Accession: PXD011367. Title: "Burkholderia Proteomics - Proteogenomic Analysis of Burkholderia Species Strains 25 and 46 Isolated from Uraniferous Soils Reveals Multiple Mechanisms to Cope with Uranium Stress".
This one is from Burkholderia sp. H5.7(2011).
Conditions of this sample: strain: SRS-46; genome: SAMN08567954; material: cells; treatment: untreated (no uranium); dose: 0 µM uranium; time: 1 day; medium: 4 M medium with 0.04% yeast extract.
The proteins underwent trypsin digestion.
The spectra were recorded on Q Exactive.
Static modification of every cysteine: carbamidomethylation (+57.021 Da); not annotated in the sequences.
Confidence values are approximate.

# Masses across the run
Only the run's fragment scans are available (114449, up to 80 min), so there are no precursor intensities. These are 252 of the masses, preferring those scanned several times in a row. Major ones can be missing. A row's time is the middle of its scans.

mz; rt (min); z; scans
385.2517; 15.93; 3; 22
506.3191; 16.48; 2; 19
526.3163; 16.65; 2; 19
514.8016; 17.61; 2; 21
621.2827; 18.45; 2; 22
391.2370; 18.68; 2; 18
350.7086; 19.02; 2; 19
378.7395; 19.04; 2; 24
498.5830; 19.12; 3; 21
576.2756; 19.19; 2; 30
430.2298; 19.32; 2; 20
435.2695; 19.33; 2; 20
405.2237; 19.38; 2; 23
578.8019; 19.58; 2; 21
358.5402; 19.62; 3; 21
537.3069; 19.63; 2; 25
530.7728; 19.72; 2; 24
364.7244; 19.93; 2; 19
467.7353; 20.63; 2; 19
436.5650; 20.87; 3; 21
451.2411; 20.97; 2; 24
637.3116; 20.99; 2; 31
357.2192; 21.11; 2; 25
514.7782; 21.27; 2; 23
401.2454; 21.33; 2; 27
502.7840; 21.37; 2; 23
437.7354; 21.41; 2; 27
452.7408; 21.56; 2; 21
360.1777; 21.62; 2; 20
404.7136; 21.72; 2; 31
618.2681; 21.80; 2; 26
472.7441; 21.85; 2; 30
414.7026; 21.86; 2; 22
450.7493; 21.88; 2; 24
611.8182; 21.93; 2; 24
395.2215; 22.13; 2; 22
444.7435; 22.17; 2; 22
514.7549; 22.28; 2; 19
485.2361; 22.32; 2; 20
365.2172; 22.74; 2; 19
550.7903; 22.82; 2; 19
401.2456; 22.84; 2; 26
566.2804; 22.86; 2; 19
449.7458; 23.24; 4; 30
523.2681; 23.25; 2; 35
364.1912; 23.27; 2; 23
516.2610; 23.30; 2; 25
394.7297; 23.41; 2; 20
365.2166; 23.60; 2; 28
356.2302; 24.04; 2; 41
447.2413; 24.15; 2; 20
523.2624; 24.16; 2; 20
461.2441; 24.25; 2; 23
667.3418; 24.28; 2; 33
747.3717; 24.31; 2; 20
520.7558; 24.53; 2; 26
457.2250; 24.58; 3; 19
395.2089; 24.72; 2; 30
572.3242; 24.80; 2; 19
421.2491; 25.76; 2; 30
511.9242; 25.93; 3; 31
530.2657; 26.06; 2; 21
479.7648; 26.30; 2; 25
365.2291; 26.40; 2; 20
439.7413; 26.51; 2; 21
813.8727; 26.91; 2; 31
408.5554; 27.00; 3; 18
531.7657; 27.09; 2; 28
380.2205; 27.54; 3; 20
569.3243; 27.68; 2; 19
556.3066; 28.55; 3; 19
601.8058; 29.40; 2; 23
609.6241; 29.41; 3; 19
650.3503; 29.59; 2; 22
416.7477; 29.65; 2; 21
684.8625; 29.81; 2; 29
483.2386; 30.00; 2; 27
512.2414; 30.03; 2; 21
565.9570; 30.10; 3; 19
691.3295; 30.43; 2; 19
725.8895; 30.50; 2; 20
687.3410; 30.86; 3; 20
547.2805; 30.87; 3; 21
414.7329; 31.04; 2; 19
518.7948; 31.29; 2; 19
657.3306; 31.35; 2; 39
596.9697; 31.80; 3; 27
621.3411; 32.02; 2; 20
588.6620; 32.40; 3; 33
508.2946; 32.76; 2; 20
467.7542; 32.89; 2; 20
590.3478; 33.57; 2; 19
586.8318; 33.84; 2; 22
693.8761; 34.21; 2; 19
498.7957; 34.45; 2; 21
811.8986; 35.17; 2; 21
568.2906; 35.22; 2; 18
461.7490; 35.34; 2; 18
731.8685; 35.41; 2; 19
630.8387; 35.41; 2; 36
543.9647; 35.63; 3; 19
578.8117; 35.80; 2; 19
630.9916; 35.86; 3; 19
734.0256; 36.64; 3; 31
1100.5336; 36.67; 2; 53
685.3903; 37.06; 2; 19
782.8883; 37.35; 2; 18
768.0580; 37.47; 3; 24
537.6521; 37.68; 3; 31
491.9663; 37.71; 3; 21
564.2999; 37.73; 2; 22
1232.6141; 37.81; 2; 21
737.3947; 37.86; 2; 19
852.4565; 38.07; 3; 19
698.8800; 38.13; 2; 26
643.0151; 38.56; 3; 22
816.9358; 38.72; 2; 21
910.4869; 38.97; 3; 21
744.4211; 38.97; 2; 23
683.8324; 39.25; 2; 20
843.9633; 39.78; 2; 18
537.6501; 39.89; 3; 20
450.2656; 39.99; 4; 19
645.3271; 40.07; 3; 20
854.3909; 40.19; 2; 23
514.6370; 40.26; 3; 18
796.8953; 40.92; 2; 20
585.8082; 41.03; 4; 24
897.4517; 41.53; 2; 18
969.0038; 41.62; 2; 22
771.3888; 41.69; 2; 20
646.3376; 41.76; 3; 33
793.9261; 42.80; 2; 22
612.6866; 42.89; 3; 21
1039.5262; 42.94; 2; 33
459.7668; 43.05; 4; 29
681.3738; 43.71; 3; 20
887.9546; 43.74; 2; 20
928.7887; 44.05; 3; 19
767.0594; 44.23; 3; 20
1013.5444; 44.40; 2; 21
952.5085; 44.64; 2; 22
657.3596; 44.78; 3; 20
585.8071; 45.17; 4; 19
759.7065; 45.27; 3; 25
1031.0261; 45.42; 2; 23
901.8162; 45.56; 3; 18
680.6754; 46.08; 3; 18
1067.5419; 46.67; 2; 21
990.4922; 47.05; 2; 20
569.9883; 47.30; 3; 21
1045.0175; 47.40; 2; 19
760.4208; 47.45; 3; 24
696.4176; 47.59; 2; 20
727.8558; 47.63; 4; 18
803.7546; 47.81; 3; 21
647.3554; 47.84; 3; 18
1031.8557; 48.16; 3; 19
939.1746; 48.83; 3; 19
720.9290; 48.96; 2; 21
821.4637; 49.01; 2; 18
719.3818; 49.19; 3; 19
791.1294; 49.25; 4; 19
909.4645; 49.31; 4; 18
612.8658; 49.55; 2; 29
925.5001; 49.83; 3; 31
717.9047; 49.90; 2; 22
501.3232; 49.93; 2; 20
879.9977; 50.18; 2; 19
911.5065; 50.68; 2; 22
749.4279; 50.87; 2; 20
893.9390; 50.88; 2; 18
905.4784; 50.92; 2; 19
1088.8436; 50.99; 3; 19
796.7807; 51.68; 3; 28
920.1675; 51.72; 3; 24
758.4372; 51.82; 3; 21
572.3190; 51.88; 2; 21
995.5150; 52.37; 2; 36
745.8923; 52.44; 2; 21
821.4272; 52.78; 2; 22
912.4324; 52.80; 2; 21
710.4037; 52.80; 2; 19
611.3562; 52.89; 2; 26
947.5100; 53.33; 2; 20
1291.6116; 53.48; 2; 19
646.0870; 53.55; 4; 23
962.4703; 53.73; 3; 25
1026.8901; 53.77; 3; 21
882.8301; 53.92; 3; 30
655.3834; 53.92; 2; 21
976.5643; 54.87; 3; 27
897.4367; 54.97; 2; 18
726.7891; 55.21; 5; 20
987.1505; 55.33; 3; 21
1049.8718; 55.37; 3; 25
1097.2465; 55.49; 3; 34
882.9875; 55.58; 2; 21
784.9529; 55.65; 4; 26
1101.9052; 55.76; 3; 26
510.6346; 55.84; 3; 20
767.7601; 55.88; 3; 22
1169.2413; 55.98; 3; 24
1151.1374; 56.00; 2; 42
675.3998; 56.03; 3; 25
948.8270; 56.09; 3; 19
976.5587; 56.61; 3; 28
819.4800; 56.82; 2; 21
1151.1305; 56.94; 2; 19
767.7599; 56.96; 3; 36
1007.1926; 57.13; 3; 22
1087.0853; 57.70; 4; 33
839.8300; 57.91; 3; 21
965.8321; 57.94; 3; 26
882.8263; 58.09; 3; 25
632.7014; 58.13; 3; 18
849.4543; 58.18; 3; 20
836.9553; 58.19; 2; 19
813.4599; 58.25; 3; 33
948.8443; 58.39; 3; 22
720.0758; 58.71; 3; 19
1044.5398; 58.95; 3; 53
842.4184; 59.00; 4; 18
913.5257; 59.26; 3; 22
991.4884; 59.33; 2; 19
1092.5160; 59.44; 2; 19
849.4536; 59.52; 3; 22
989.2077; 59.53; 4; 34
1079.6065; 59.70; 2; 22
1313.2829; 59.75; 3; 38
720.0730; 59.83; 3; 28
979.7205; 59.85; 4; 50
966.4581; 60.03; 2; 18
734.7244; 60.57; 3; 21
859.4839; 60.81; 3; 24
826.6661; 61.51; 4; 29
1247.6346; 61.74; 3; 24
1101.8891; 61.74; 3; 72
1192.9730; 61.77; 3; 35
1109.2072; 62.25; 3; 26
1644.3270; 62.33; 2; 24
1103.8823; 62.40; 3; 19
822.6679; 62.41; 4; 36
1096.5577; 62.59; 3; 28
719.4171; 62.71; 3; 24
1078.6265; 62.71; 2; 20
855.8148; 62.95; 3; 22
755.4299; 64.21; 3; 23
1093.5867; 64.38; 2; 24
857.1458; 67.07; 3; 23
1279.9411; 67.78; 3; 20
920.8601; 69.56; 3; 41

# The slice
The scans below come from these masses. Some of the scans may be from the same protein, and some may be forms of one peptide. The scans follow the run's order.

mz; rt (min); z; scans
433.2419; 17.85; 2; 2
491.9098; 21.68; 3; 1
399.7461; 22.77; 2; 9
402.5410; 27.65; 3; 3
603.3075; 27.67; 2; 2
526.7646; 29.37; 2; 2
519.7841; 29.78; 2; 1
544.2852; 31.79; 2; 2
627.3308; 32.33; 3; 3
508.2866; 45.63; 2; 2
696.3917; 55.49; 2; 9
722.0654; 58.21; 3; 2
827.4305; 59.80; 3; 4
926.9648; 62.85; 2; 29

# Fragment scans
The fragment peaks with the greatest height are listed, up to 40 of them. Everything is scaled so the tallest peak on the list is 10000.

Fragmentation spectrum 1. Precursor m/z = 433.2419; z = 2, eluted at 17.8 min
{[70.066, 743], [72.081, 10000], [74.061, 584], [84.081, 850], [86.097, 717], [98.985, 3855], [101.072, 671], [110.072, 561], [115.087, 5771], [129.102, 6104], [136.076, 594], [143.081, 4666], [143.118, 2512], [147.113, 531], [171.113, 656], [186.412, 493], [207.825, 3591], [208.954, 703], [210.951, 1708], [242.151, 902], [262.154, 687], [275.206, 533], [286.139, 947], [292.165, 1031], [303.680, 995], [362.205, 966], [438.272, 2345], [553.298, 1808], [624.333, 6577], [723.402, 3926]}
Best candidate: AAVADYKK, probability 99%
From: Iron-sulfur cluster assembly scaffold protein IscU (iscU, A0AA88Z699, Burkholderia cepacia)
Peak labels:
147.11 y1 +K
275.21 y2 +K
438.27 y3 +Y
553.30 y4 +D
624.33 y5 +A
723.40 y6 +V
362.21 y6 2+
143.08 b2 +AA
242.15 b3 +V
129.10 y1-H2O
115.09 a2
143.12 int AV-CO
171.11 int AV
286.14 int VAD
292.17 int YK
72.08 immonium V
84.08 immonium K-NH3
136.08 immonium Y

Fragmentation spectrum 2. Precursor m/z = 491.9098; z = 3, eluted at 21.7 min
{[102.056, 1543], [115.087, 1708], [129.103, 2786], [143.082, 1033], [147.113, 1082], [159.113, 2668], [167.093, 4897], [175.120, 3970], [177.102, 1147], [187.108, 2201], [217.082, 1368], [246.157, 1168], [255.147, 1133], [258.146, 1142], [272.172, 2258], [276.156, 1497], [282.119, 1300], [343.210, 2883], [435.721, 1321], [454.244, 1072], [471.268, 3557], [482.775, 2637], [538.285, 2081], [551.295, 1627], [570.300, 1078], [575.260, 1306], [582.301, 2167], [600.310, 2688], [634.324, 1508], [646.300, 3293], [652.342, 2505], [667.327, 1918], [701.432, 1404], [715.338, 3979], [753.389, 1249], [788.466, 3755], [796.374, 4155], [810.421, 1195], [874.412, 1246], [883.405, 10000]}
Best candidate: AAM[Oxidation]REALDEQAPR, probability 99%
From: Succinylglutamate desuccinylase (WJ68_12845, A0ABD4E4U9, Burkholderia ubonensis)
Peak labels:
175.12 y1 +R
272.17 y2 +P
343.21 y3 +A
471.27 y4 +Q
600.31 y5 +E
715.34 y6 +D
143.08 b2 +AA
575.26 b5 +M[Oxidation]RE
646.30 b6 +A
874.41 b8 +LD
255.15 y2-NH3
454.24 y4-NH3
582.30 y5-H2O
115.09 a2
102.06 immonium E
Likely interfering peptide: VSEEYVEK/2 at m/z 491.74, with y1 147.11, b2 187.11, y2 276.16, y4 538.29, y5 667.33, y6 796.37, y7 883.41

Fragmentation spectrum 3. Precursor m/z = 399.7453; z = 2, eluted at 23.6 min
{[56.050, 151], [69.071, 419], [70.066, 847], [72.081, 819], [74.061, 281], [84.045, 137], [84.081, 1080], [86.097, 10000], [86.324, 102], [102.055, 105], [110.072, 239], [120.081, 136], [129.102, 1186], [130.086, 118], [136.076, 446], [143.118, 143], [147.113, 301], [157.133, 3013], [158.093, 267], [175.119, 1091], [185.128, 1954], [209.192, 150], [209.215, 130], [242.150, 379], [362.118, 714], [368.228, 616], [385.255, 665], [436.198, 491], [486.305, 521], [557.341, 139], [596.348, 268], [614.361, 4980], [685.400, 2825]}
Best candidate: IAGATPIR, probability 99%
From: Succinylglutamate desuccinylase (WJ68_12845, A0ABD4E4U9, Burkholderia ubonensis)
Peak labels:
175.12 y1 +R
385.26 y3 +PI
486.31 y4 +T
557.34 y5 +A
614.36 y6 +G
685.40 y7 +A
185.13 b2 +IA
242.15 b3 +G
158.09 y1-NH3
368.23 y3-NH3
596.35 y6-H2O
157.13 a2
70.07 immonium P
74.06 immonium T
86.10 immonium L/I

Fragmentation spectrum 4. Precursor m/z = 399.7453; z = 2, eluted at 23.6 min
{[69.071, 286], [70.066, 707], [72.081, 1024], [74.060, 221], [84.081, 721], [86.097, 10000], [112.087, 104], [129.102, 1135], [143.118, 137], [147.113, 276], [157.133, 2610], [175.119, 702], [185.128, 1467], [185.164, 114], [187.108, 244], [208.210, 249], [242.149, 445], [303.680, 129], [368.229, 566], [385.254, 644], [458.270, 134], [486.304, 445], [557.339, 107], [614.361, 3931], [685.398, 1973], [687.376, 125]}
The same precursor as scan 3 and at about the same time. Recurring here: that scan's b2, b3, y1, y3, y4, y5, y6 and y7.
Best candidate: IAGATPIR, probability 99%
From: Succinylglutamate desuccinylase (WJ68_12845, A0ABD4E4U9, Burkholderia ubonensis)
Peak labels:
175.12 y1 +R
385.25 y3 +PI
486.30 y4 +T
557.34 y5 +A
614.36 y6 +G
685.40 y7 +A
185.13 b2 +IA
242.15 b3 +G
368.23 y3-NH3
157.13 a2
70.07 immonium P
74.06 immonium T
86.10 immonium L/I
112.09 immonium R-NH3

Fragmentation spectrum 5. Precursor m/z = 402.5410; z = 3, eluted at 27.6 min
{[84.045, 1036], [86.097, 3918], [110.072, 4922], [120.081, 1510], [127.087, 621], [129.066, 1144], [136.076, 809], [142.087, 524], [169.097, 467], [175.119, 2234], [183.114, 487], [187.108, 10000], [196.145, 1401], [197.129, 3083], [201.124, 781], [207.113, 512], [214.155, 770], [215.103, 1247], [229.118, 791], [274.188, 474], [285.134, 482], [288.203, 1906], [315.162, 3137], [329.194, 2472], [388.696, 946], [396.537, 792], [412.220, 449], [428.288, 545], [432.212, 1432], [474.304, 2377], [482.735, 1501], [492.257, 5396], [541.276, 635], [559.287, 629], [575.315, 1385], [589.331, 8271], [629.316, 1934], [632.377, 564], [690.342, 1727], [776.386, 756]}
Best candidate: QITSFHYGPR, probability 99%
From: a variant or close relative of Succinylglutamate desuccinylase (WJ68_12845, A0ABD4E4U9, Burkholderia ubonensis)
Peak labels:
175.12 y1 +R
329.19 y3 +GP
492.26 y4 +Y
629.32 y5 +H
315.16 y5 2+
776.39 y6 +F
388.70 y6 2+
432.21 y7 2+ +S
482.74 y8 2+ +T
412.22 b4-H2O
559.29 b5-H2O
214.16 a2
396.54 precursor-H2O 3+
285.13 int FH
84.05 immonium Q-NH3
86.10 immonium L/I
110.07 immonium H
120.08 immonium F
136.08 immonium Y

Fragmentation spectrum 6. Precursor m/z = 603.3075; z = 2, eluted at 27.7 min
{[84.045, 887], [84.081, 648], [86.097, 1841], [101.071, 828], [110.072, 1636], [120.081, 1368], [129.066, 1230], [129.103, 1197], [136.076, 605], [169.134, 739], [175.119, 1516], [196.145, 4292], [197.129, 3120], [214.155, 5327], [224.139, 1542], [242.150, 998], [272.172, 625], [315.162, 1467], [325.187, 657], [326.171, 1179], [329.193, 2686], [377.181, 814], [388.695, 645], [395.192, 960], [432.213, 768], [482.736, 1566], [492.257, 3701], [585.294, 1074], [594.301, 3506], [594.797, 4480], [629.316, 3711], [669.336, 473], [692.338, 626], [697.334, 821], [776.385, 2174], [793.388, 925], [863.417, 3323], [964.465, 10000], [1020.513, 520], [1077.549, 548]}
Same neutral mass as scan 5, in a different charge state and at about the same time. Recurring here: scan 5's y3, y4, y5, y5 2+, y6, y6 2+, y7 2+ and y8 2+.
Best candidate: QITSFHYGPR, probability 99%
From: a variant or close relative of Succinylglutamate desuccinylase (WJ68_12845, A0ABD4E4U9, Burkholderia ubonensis)
Peak labels:
175.12 y1 +R
272.17 y2 +P
329.19 y3 +G
492.26 y4 +Y
629.32 y5 +H
315.16 y5 2+
776.39 y6 +F
388.70 y6 2+
863.42 y7 +S
432.21 y7 2+
964.47 y8 +T
482.74 y8 2+
1077.55 y9 +I
242.15 b2 +QI
224.14 b2-H2O
325.19 b3-H2O
326.17 b3-NH3
697.33 b6-NH3
101.07 a1
214.16 a2
594.30 precursor-H2O 2+
594.80 precursor-NH3 2+
84.05 immonium Q-NH3
86.10 immonium L/I
110.07 immonium H
120.08 immonium F
136.08 immonium Y

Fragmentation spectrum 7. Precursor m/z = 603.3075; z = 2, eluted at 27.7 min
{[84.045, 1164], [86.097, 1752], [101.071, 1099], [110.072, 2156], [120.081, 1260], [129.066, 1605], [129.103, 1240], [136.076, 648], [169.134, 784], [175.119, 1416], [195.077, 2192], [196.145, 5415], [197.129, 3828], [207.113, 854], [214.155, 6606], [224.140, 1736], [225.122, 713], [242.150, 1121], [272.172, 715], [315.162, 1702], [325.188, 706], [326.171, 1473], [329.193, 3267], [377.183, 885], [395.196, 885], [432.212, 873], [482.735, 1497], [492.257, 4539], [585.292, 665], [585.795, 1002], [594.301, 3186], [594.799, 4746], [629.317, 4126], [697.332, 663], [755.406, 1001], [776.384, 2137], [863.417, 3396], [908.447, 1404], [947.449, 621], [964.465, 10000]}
The same precursor as scan 6 and at about the same time. Recurring here: scan 6's y4, y5, y5 2+, y6, y7, y7 2+, y8 and y8 2+.
Best candidate: QITSFHYGPR, probability 99%
From: a variant or close relative of Succinylglutamate desuccinylase (WJ68_12845, A0ABD4E4U9, Burkholderia ubonensis)
Peak labels:
175.12 y1 +R
272.17 y2 +P
329.19 y3 +G
492.26 y4 +Y
629.32 y5 +H
315.16 y5 2+
776.38 y6 +F
863.42 y7 +S
432.21 y7 2+
964.47 y8 +T
482.74 y8 2+
242.15 b2 +QI
224.14 b2-H2O
225.12 b2-NH3
325.19 b3-H2O
326.17 b3-NH3
697.33 b6-NH3
101.07 a1
214.16 a2
594.30 precursor-H2O 2+
594.80 precursor-NH3 2+
84.05 immonium Q-NH3
86.10 immonium L/I
110.07 immonium H
120.08 immonium F
136.08 immonium Y

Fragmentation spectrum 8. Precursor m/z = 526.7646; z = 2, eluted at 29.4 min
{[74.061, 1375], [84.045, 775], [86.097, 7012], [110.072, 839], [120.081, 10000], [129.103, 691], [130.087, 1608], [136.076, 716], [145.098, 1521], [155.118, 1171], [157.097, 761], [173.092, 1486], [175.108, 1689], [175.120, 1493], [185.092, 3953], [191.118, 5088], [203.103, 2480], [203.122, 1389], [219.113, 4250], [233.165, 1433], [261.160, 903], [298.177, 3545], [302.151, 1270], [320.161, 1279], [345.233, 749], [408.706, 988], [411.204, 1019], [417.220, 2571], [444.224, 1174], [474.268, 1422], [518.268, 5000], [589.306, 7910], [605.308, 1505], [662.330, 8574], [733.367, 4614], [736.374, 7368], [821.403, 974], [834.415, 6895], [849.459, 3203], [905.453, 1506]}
Best candidate: FATAGMEVAR, probability 99%
From: Succinylglutamate desuccinylase (WJ68_12845, A0ABD4E4U9, Burkholderia ubonensis)
Peak labels:
175.12 y1 +R
474.27 y4 +EVA
605.31 y5 +M
662.33 y6 +G
733.37 y7 +A
834.42 y8 +T
905.45 y9 +A
219.11 b2 +FA
320.16 b3 +T
408.71 y8-H2O 2+
444.22 y9-H2O 2+
302.15 b3-H2O
191.12 a2
145.10 int AT-CO
173.09 int AT
74.06 immonium T
84.05 immonium E-H2O
120.08 immonium F
Likely interfering peptide: TTLFATGGAGR/2 at m/z 526.28, with b2 203.10, y5 417.22, y6 518.27, y7 589.31, y8 736.37, y9 849.46

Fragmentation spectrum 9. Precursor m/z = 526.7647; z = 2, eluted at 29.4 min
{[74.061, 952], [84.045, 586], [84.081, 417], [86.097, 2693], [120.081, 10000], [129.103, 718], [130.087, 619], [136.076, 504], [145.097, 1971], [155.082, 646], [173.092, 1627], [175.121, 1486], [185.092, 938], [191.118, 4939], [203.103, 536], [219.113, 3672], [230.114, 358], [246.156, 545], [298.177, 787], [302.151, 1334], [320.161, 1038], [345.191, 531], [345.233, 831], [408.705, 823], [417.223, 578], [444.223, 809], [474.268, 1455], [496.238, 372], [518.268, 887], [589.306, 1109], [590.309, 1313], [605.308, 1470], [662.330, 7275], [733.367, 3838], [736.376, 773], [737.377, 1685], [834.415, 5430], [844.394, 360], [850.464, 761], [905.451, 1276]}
The same precursor as scan 8 and at about the same time. Shared peaks include scan 8's b3, y1, y4, y5, y6, y7, y8 and y9.
Best candidate: FATAGMEVAR, probability 99%
From: Succinylglutamate desuccinylase (WJ68_12845, A0ABD4E4U9, Burkholderia ubonensis)
Peak labels:
175.12 y1 +R
246.16 y2 +A
474.27 y4 +EV
605.31 y5 +M
662.33 y6 +G
733.37 y7 +A
834.42 y8 +T
905.45 y9 +A
219.11 b2 +FA
320.16 b3 +T
408.71 y8-H2O 2+
444.22 y9-H2O 2+
302.15 b3-H2O
191.12 a2
145.10 int AT-CO
155.08 int AT-H2O
173.09 int AT
230.11 int TAG
74.06 immonium T
84.05 immonium E-H2O
120.08 immonium F
Likely interfering peptide: TTLFATGGAGR/2 at m/z 526.28, with b2 203.10, y5 417.22, y6 518.27, y7 589.31, y8 736.38

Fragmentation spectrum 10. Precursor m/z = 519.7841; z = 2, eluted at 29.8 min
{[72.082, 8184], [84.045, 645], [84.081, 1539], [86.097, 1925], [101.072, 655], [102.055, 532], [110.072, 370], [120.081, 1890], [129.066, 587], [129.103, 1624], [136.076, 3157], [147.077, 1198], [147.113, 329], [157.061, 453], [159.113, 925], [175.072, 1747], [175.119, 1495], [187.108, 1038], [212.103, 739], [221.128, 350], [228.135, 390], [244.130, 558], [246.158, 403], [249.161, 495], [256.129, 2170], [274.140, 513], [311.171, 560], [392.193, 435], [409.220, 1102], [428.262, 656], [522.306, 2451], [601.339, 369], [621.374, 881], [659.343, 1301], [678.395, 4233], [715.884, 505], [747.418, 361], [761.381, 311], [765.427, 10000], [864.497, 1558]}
Best candidate: SSVSGVLYAR, probability 99%
From: Succinylglutamate desuccinylase (WJ68_12845, A0ABD4E4U9, Burkholderia ubonensis)
Peak labels:
175.12 y1 +R
246.16 y2 +A
409.22 y3 +Y
522.31 y4 +L
621.37 y5 +V
678.40 y6 +G
765.43 y7 +S
864.50 y8 +V
175.07 b2 +SS
274.14 b3 +V
392.19 y3-NH3
747.42 y7-H2O
157.06 b2-H2O
256.13 b3-H2O
147.08 a2
159.11 int SV-CO
187.11 int SV
244.13 int VSG
72.08 immonium V
86.10 immonium L/I
136.08 immonium Y

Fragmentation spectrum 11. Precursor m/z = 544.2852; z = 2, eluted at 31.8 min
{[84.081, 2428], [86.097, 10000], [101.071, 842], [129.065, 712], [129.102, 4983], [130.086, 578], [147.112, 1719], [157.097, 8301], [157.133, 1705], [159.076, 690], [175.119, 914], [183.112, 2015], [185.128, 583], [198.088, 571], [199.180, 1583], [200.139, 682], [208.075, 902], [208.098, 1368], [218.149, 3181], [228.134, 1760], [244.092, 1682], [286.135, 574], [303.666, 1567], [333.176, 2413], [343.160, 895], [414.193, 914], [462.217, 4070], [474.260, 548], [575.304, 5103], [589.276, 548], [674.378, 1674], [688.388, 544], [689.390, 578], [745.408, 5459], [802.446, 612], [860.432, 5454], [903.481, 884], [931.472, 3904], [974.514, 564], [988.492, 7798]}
Best candidate: no confident match

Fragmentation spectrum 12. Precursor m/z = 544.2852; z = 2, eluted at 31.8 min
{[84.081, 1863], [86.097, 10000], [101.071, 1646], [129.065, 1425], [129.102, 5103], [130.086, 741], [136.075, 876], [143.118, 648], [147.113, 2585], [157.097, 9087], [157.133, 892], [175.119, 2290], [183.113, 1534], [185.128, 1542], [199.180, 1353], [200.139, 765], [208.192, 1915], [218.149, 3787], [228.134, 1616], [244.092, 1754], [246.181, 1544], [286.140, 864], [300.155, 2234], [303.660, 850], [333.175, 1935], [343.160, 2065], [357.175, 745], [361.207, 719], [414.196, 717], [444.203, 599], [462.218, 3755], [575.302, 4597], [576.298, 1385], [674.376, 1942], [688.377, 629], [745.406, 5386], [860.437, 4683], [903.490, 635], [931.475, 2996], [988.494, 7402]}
Best candidate: unknown

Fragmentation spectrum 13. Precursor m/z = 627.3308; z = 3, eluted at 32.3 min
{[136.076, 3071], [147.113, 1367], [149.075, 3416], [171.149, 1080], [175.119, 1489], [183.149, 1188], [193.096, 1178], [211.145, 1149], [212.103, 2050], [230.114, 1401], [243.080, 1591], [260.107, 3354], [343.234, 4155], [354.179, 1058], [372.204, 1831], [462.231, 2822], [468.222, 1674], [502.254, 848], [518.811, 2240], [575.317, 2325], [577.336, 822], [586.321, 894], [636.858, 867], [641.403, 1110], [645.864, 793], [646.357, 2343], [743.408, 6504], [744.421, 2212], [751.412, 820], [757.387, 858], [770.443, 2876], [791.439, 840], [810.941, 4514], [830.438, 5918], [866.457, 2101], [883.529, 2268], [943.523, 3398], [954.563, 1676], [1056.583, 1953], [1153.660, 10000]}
Best candidate: MQTQTHPLISPAVGTE[Methyl]R, probability 30%
From: Succinylglutamate desuccinylase (WJ68_12845, A0ABD4E4U9, Burkholderia ubonensis), if the peptide is right
Peak labels:
175.12 y1 +R
575.32 y5
646.36 y6 +A
743.41 y7 +P
372.20 y7 2+
830.44 y8 +S
943.52 y9 +I
1153.66 y11 +PL
577.34 y11 2+
645.86 y12 2+ +H
810.94 y15 2+ +TQT
260.11 b2 +MQ
230.11 y4-NH3 2+
636.86 y12-H2O 2+
751.41 y14-H2O 2+
866.46 y16-NH3 2+
243.08 b2-NH3
183.15 int PL-CO
211.15 int PL
468.22 int TQTH

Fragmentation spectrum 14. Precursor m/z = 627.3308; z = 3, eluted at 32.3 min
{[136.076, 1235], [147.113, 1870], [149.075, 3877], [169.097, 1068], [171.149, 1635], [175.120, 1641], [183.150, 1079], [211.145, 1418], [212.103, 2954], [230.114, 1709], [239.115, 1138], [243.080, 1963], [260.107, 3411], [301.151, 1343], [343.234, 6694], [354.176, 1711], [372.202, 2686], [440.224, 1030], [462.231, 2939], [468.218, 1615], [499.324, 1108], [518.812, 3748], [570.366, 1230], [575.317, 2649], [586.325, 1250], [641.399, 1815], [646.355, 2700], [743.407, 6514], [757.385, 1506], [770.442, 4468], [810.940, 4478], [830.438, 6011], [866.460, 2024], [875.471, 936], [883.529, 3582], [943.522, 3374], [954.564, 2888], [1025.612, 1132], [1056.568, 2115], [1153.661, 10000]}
Best candidate: MQTQTHPLISPAVGTE[Methyl]R, probability 50%
From: Succinylglutamate desuccinylase (WJ68_12845, A0ABD4E4U9, Burkholderia ubonensis), if the peptide is right
Peak labels:
175.12 y1 +R
575.32 y5
646.36 y6 +A
743.41 y7 +P
372.20 y7 2+
830.44 y8 +S
943.52 y9 +I
1153.66 y11 +PL
810.94 y15 2+
260.11 b2 +MQ
301.15 y2-NH3
230.11 y4-NH3 2+
866.46 y16-NH3 2+
243.08 b2-NH3
169.10 int PA
183.15 int PL-CO
211.15 int PL
239.12 int TH
468.22 int TQTH

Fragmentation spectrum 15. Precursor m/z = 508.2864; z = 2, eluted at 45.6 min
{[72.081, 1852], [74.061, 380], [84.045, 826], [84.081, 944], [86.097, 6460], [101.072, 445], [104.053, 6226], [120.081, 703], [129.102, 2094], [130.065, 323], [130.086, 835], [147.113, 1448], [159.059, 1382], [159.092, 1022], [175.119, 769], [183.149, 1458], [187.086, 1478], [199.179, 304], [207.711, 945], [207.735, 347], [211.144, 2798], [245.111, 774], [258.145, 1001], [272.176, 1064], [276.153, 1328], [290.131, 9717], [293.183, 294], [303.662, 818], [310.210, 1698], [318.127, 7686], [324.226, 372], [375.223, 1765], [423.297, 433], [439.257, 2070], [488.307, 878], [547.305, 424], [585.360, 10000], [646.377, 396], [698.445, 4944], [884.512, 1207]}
Best candidate: MWIPLVEK, probability 99%
From: NIPSNAP family protein (C5615_07535, A0A2S8IZG1, Burkholderia cepacia)
Peak labels:
147.11 y1 +K
276.15 y2 +E
375.22 y3 +V
488.31 y4 +L
585.36 y5 +P
293.18 y5 2+
698.45 y6 +I
318.13 b2 +MW
129.10 y1-H2O
130.09 y1-NH3
258.15 y2-H2O
290.13 a2
183.15 int IP-CO
211.14 int IP
310.21 int PLV
324.23 int IPL
423.30 int IPLV
439.26 int PLVE
72.08 immonium V
84.05 immonium E-H2O
84.08 immonium K-NH3
86.10 immonium L/I
104.05 immonium M
159.09 immonium W

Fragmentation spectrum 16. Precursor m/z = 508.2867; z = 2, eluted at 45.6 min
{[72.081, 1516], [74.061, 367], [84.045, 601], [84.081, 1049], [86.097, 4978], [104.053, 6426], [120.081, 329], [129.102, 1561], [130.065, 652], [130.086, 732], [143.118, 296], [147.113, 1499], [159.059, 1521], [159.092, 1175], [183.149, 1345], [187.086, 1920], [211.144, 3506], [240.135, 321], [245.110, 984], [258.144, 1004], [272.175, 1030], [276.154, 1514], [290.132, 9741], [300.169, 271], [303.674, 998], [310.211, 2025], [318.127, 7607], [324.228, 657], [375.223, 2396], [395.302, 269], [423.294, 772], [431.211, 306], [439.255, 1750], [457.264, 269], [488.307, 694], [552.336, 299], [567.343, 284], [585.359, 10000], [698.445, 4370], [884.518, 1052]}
The same precursor as scan 15 and at about the same time. Shared peaks include that scan's b2, y1, y2, y3, y4, y5 and y6.
Best candidate: MWIPLVEK, probability 99%
From: NIPSNAP family protein (C5615_07535, A0A2S8IZG1, Burkholderia cepacia)
Peak labels:
147.11 y1 +K
276.15 y2 +E
375.22 y3 +V
488.31 y4 +L
585.36 y5 +P
698.45 y6 +I
884.52 y7 +W
318.13 b2 +MW
431.21 b3 +I
129.10 y1-H2O
130.09 y1-NH3
258.14 y2-H2O
567.34 y5-H2O
290.13 a2
183.15 int IP-CO
211.14 int IP
272.18 int WI-CO
300.17 int WI
310.21 int PLV
324.23 int IPL
423.29 int IPLV
439.26 int PLVE
72.08 immonium V
84.05 immonium E-H2O
84.08 immonium K-NH3
86.10 immonium L/I
104.05 immonium M
159.09 immonium W

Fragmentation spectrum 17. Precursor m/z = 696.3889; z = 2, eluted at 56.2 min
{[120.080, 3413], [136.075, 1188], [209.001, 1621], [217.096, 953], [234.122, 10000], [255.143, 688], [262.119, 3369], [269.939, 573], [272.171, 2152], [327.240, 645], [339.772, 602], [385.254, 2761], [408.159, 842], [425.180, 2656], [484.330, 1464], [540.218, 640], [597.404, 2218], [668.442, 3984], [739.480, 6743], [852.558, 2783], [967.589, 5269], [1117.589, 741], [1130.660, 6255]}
Best candidate: NFYDLAALVLPR, probability 99%
From: Succinylglutamate desuccinylase (WJ68_12845, A0ABD4E4U9, Burkholderia ubonensis)
Peak labels:
272.17 y2 +PR
385.25 y3 +L
597.40 y5 +LV
668.44 y6 +A
739.48 y7 +A
852.56 y8 +L
967.59 y9 +D
1130.66 y10 +Y
262.12 b2 +NF
425.18 b3 +Y
255.14 y2-NH3
408.16 b3-NH3
234.12 a2
120.08 immonium F
136.08 immonium Y

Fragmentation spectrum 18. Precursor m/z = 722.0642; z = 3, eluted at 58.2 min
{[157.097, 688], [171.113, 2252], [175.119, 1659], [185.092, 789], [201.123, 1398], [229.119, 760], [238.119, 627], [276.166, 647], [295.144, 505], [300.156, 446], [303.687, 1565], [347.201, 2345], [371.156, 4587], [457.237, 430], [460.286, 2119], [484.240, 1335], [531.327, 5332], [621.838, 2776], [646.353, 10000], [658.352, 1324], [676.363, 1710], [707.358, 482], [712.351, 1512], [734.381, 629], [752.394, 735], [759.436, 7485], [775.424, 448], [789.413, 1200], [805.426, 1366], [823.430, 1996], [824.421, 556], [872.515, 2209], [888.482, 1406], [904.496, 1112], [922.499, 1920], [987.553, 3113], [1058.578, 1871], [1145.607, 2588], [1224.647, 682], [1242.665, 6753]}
Best candidate: AVTGSLFFVPSADLLDALATR, probability 99%
From: Peroxidase (WJ35_17935, A0A1B4LID0, Burkholderia ubonensis)
Peak labels:
175.12 y1 +R
276.17 y2 +T
347.20 y3 +A
460.29 y4 +L
531.33 y5 +A
646.35 y6 +D
759.44 y7 +L
872.52 y8 +L
987.55 y9 +D
1058.58 y10 +A
1145.61 y11 +S
1242.67 y12 +P
621.84 y12 2+
171.11 b2 +AV
676.36 b7
823.43 b8 +F
922.50 b9 +V
1224.65 y12-H2O
658.35 b7-H2O
805.43 b8-H2O
904.50 b9-H2O
157.10 int PS-CO
185.09 int PS
201.12 int VT
229.12 int DL
295.14 int FF
300.16 int ADL
371.16 int PSAD
484.24 int PSADL

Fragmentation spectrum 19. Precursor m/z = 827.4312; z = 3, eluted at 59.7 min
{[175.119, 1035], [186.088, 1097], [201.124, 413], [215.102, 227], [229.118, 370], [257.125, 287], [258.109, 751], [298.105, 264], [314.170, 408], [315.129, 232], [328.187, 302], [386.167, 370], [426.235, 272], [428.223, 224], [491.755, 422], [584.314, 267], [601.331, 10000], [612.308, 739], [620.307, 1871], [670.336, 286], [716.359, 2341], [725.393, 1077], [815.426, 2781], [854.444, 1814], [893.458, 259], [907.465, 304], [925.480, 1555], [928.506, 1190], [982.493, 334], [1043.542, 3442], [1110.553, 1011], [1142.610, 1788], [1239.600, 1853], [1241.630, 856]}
Best candidate: TPVGAWIEVGQEVADIVDPLTDR, probability 90%
From: Succinylglutamate desuccinylase (WJ68_12845, A0ABD4E4U9, Burkholderia ubonensis)
Peak labels:
175.12 y1 +R
601.33 y5
716.36 y6 +D
815.43 y7 +V
928.51 y8 +I
1043.54 y9 +D
426.24 b5
612.31 b6 +W
725.39 b7 +I
854.44 b8 +E
584.31 y5-NH3
186.09 int GQ
201.12 int EV-CO
215.10 int VD
229.12 int EV
258.11 int QE
315.13 int GQE
328.19 int DIV

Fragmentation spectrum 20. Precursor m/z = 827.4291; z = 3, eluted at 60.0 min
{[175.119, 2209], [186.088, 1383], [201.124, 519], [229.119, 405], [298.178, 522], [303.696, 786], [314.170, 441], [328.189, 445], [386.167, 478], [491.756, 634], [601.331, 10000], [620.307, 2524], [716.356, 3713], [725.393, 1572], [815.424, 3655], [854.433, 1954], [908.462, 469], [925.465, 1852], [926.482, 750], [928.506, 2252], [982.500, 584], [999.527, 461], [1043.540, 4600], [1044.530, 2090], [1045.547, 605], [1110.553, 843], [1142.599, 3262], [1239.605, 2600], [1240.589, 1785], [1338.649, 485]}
Same precursor as scan 19 and at about the same time. Shared peaks include scan 19's b7, b8, y1, y5, y6, y7, y8 and y9.
Best candidate: TPVGAWIEVGQEVADIVDPLTDR, probability 90%
From: Succinylglutamate desuccinylase (WJ68_12845, A0ABD4E4U9, Burkholderia ubonensis)
Peak labels:
175.12 y1 +R
601.33 y5
716.36 y6 +D
815.42 y7 +V
928.51 y8 +I
1043.54 y9 +D
298.18 b3 +TPV
725.39 b7
854.43 b8 +E
926.48 y17-NH3 2+
186.09 int GQ
201.12 int EV-CO
229.12 int EV

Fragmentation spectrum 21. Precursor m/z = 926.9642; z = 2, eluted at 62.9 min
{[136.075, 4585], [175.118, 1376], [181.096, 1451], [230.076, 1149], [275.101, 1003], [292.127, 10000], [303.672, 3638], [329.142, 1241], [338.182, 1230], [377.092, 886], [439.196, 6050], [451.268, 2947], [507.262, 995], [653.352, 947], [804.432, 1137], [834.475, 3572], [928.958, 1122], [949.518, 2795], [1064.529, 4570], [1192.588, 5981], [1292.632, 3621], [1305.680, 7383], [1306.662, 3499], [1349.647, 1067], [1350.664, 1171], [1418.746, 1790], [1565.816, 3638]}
Best candidate: no reliable match

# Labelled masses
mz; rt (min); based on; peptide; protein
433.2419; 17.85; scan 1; AAVADYKK; iscU
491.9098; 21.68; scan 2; AAM[Oxidation]REALDEQAPR; Succinylglutamate desuccinylase (A0ABD4E4U9)
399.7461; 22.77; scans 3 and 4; IAGATPIR; Succinylglutamate desuccinylase (A0ABD4E4U9)
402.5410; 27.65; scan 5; QITSFHYGPR; a variant or close relative of Succinylglutamate desuccinylase (A0ABD4E4U9)
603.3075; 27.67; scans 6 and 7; QITSFHYGPR; a variant or close relative of Succinylglutamate desuccinylase (A0ABD4E4U9)
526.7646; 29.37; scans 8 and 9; FATAGMEVAR; Succinylglutamate desuccinylase (A0ABD4E4U9)
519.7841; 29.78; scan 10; SSVSGVLYAR; Succinylglutamate desuccinylase (A0ABD4E4U9)
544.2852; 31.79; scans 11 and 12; unassigned; -
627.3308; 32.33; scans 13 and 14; MQTQTHPLISPAVGTE[Methyl]R (only a guess); Succinylglutamate desuccinylase (A0ABD4E4U9), if the peptide is right
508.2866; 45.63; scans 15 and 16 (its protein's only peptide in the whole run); MWIPLVEK; NIPSNAP family protein (A0A2S8IZG1) (rests on one peptide)
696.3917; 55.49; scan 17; NFYDLAALVLPR; Succinylglutamate desuccinylase (A0ABD4E4U9)
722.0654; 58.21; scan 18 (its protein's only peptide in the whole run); AVTGSLFFVPSADLLDALATR; Peroxidase (A0A1B4LID0) (rests on one peptide)
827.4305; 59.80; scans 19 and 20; TPVGAWIEVGQEVADIVDPLTDR; Succinylglutamate desuccinylase (A0ABD4E4U9)
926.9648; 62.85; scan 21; unassigned; -

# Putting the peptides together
- Scans 2, 3, 4, 5, 6, 7, 8, 9, 10, 17, 19 and 20: 7 peptides of Succinylglutamate desuccinylase (WJ68_12845, A0ABD4E4U9, Burkholderia ubonensis) or of its close relatives. Scans 13 and 14 may belong here too.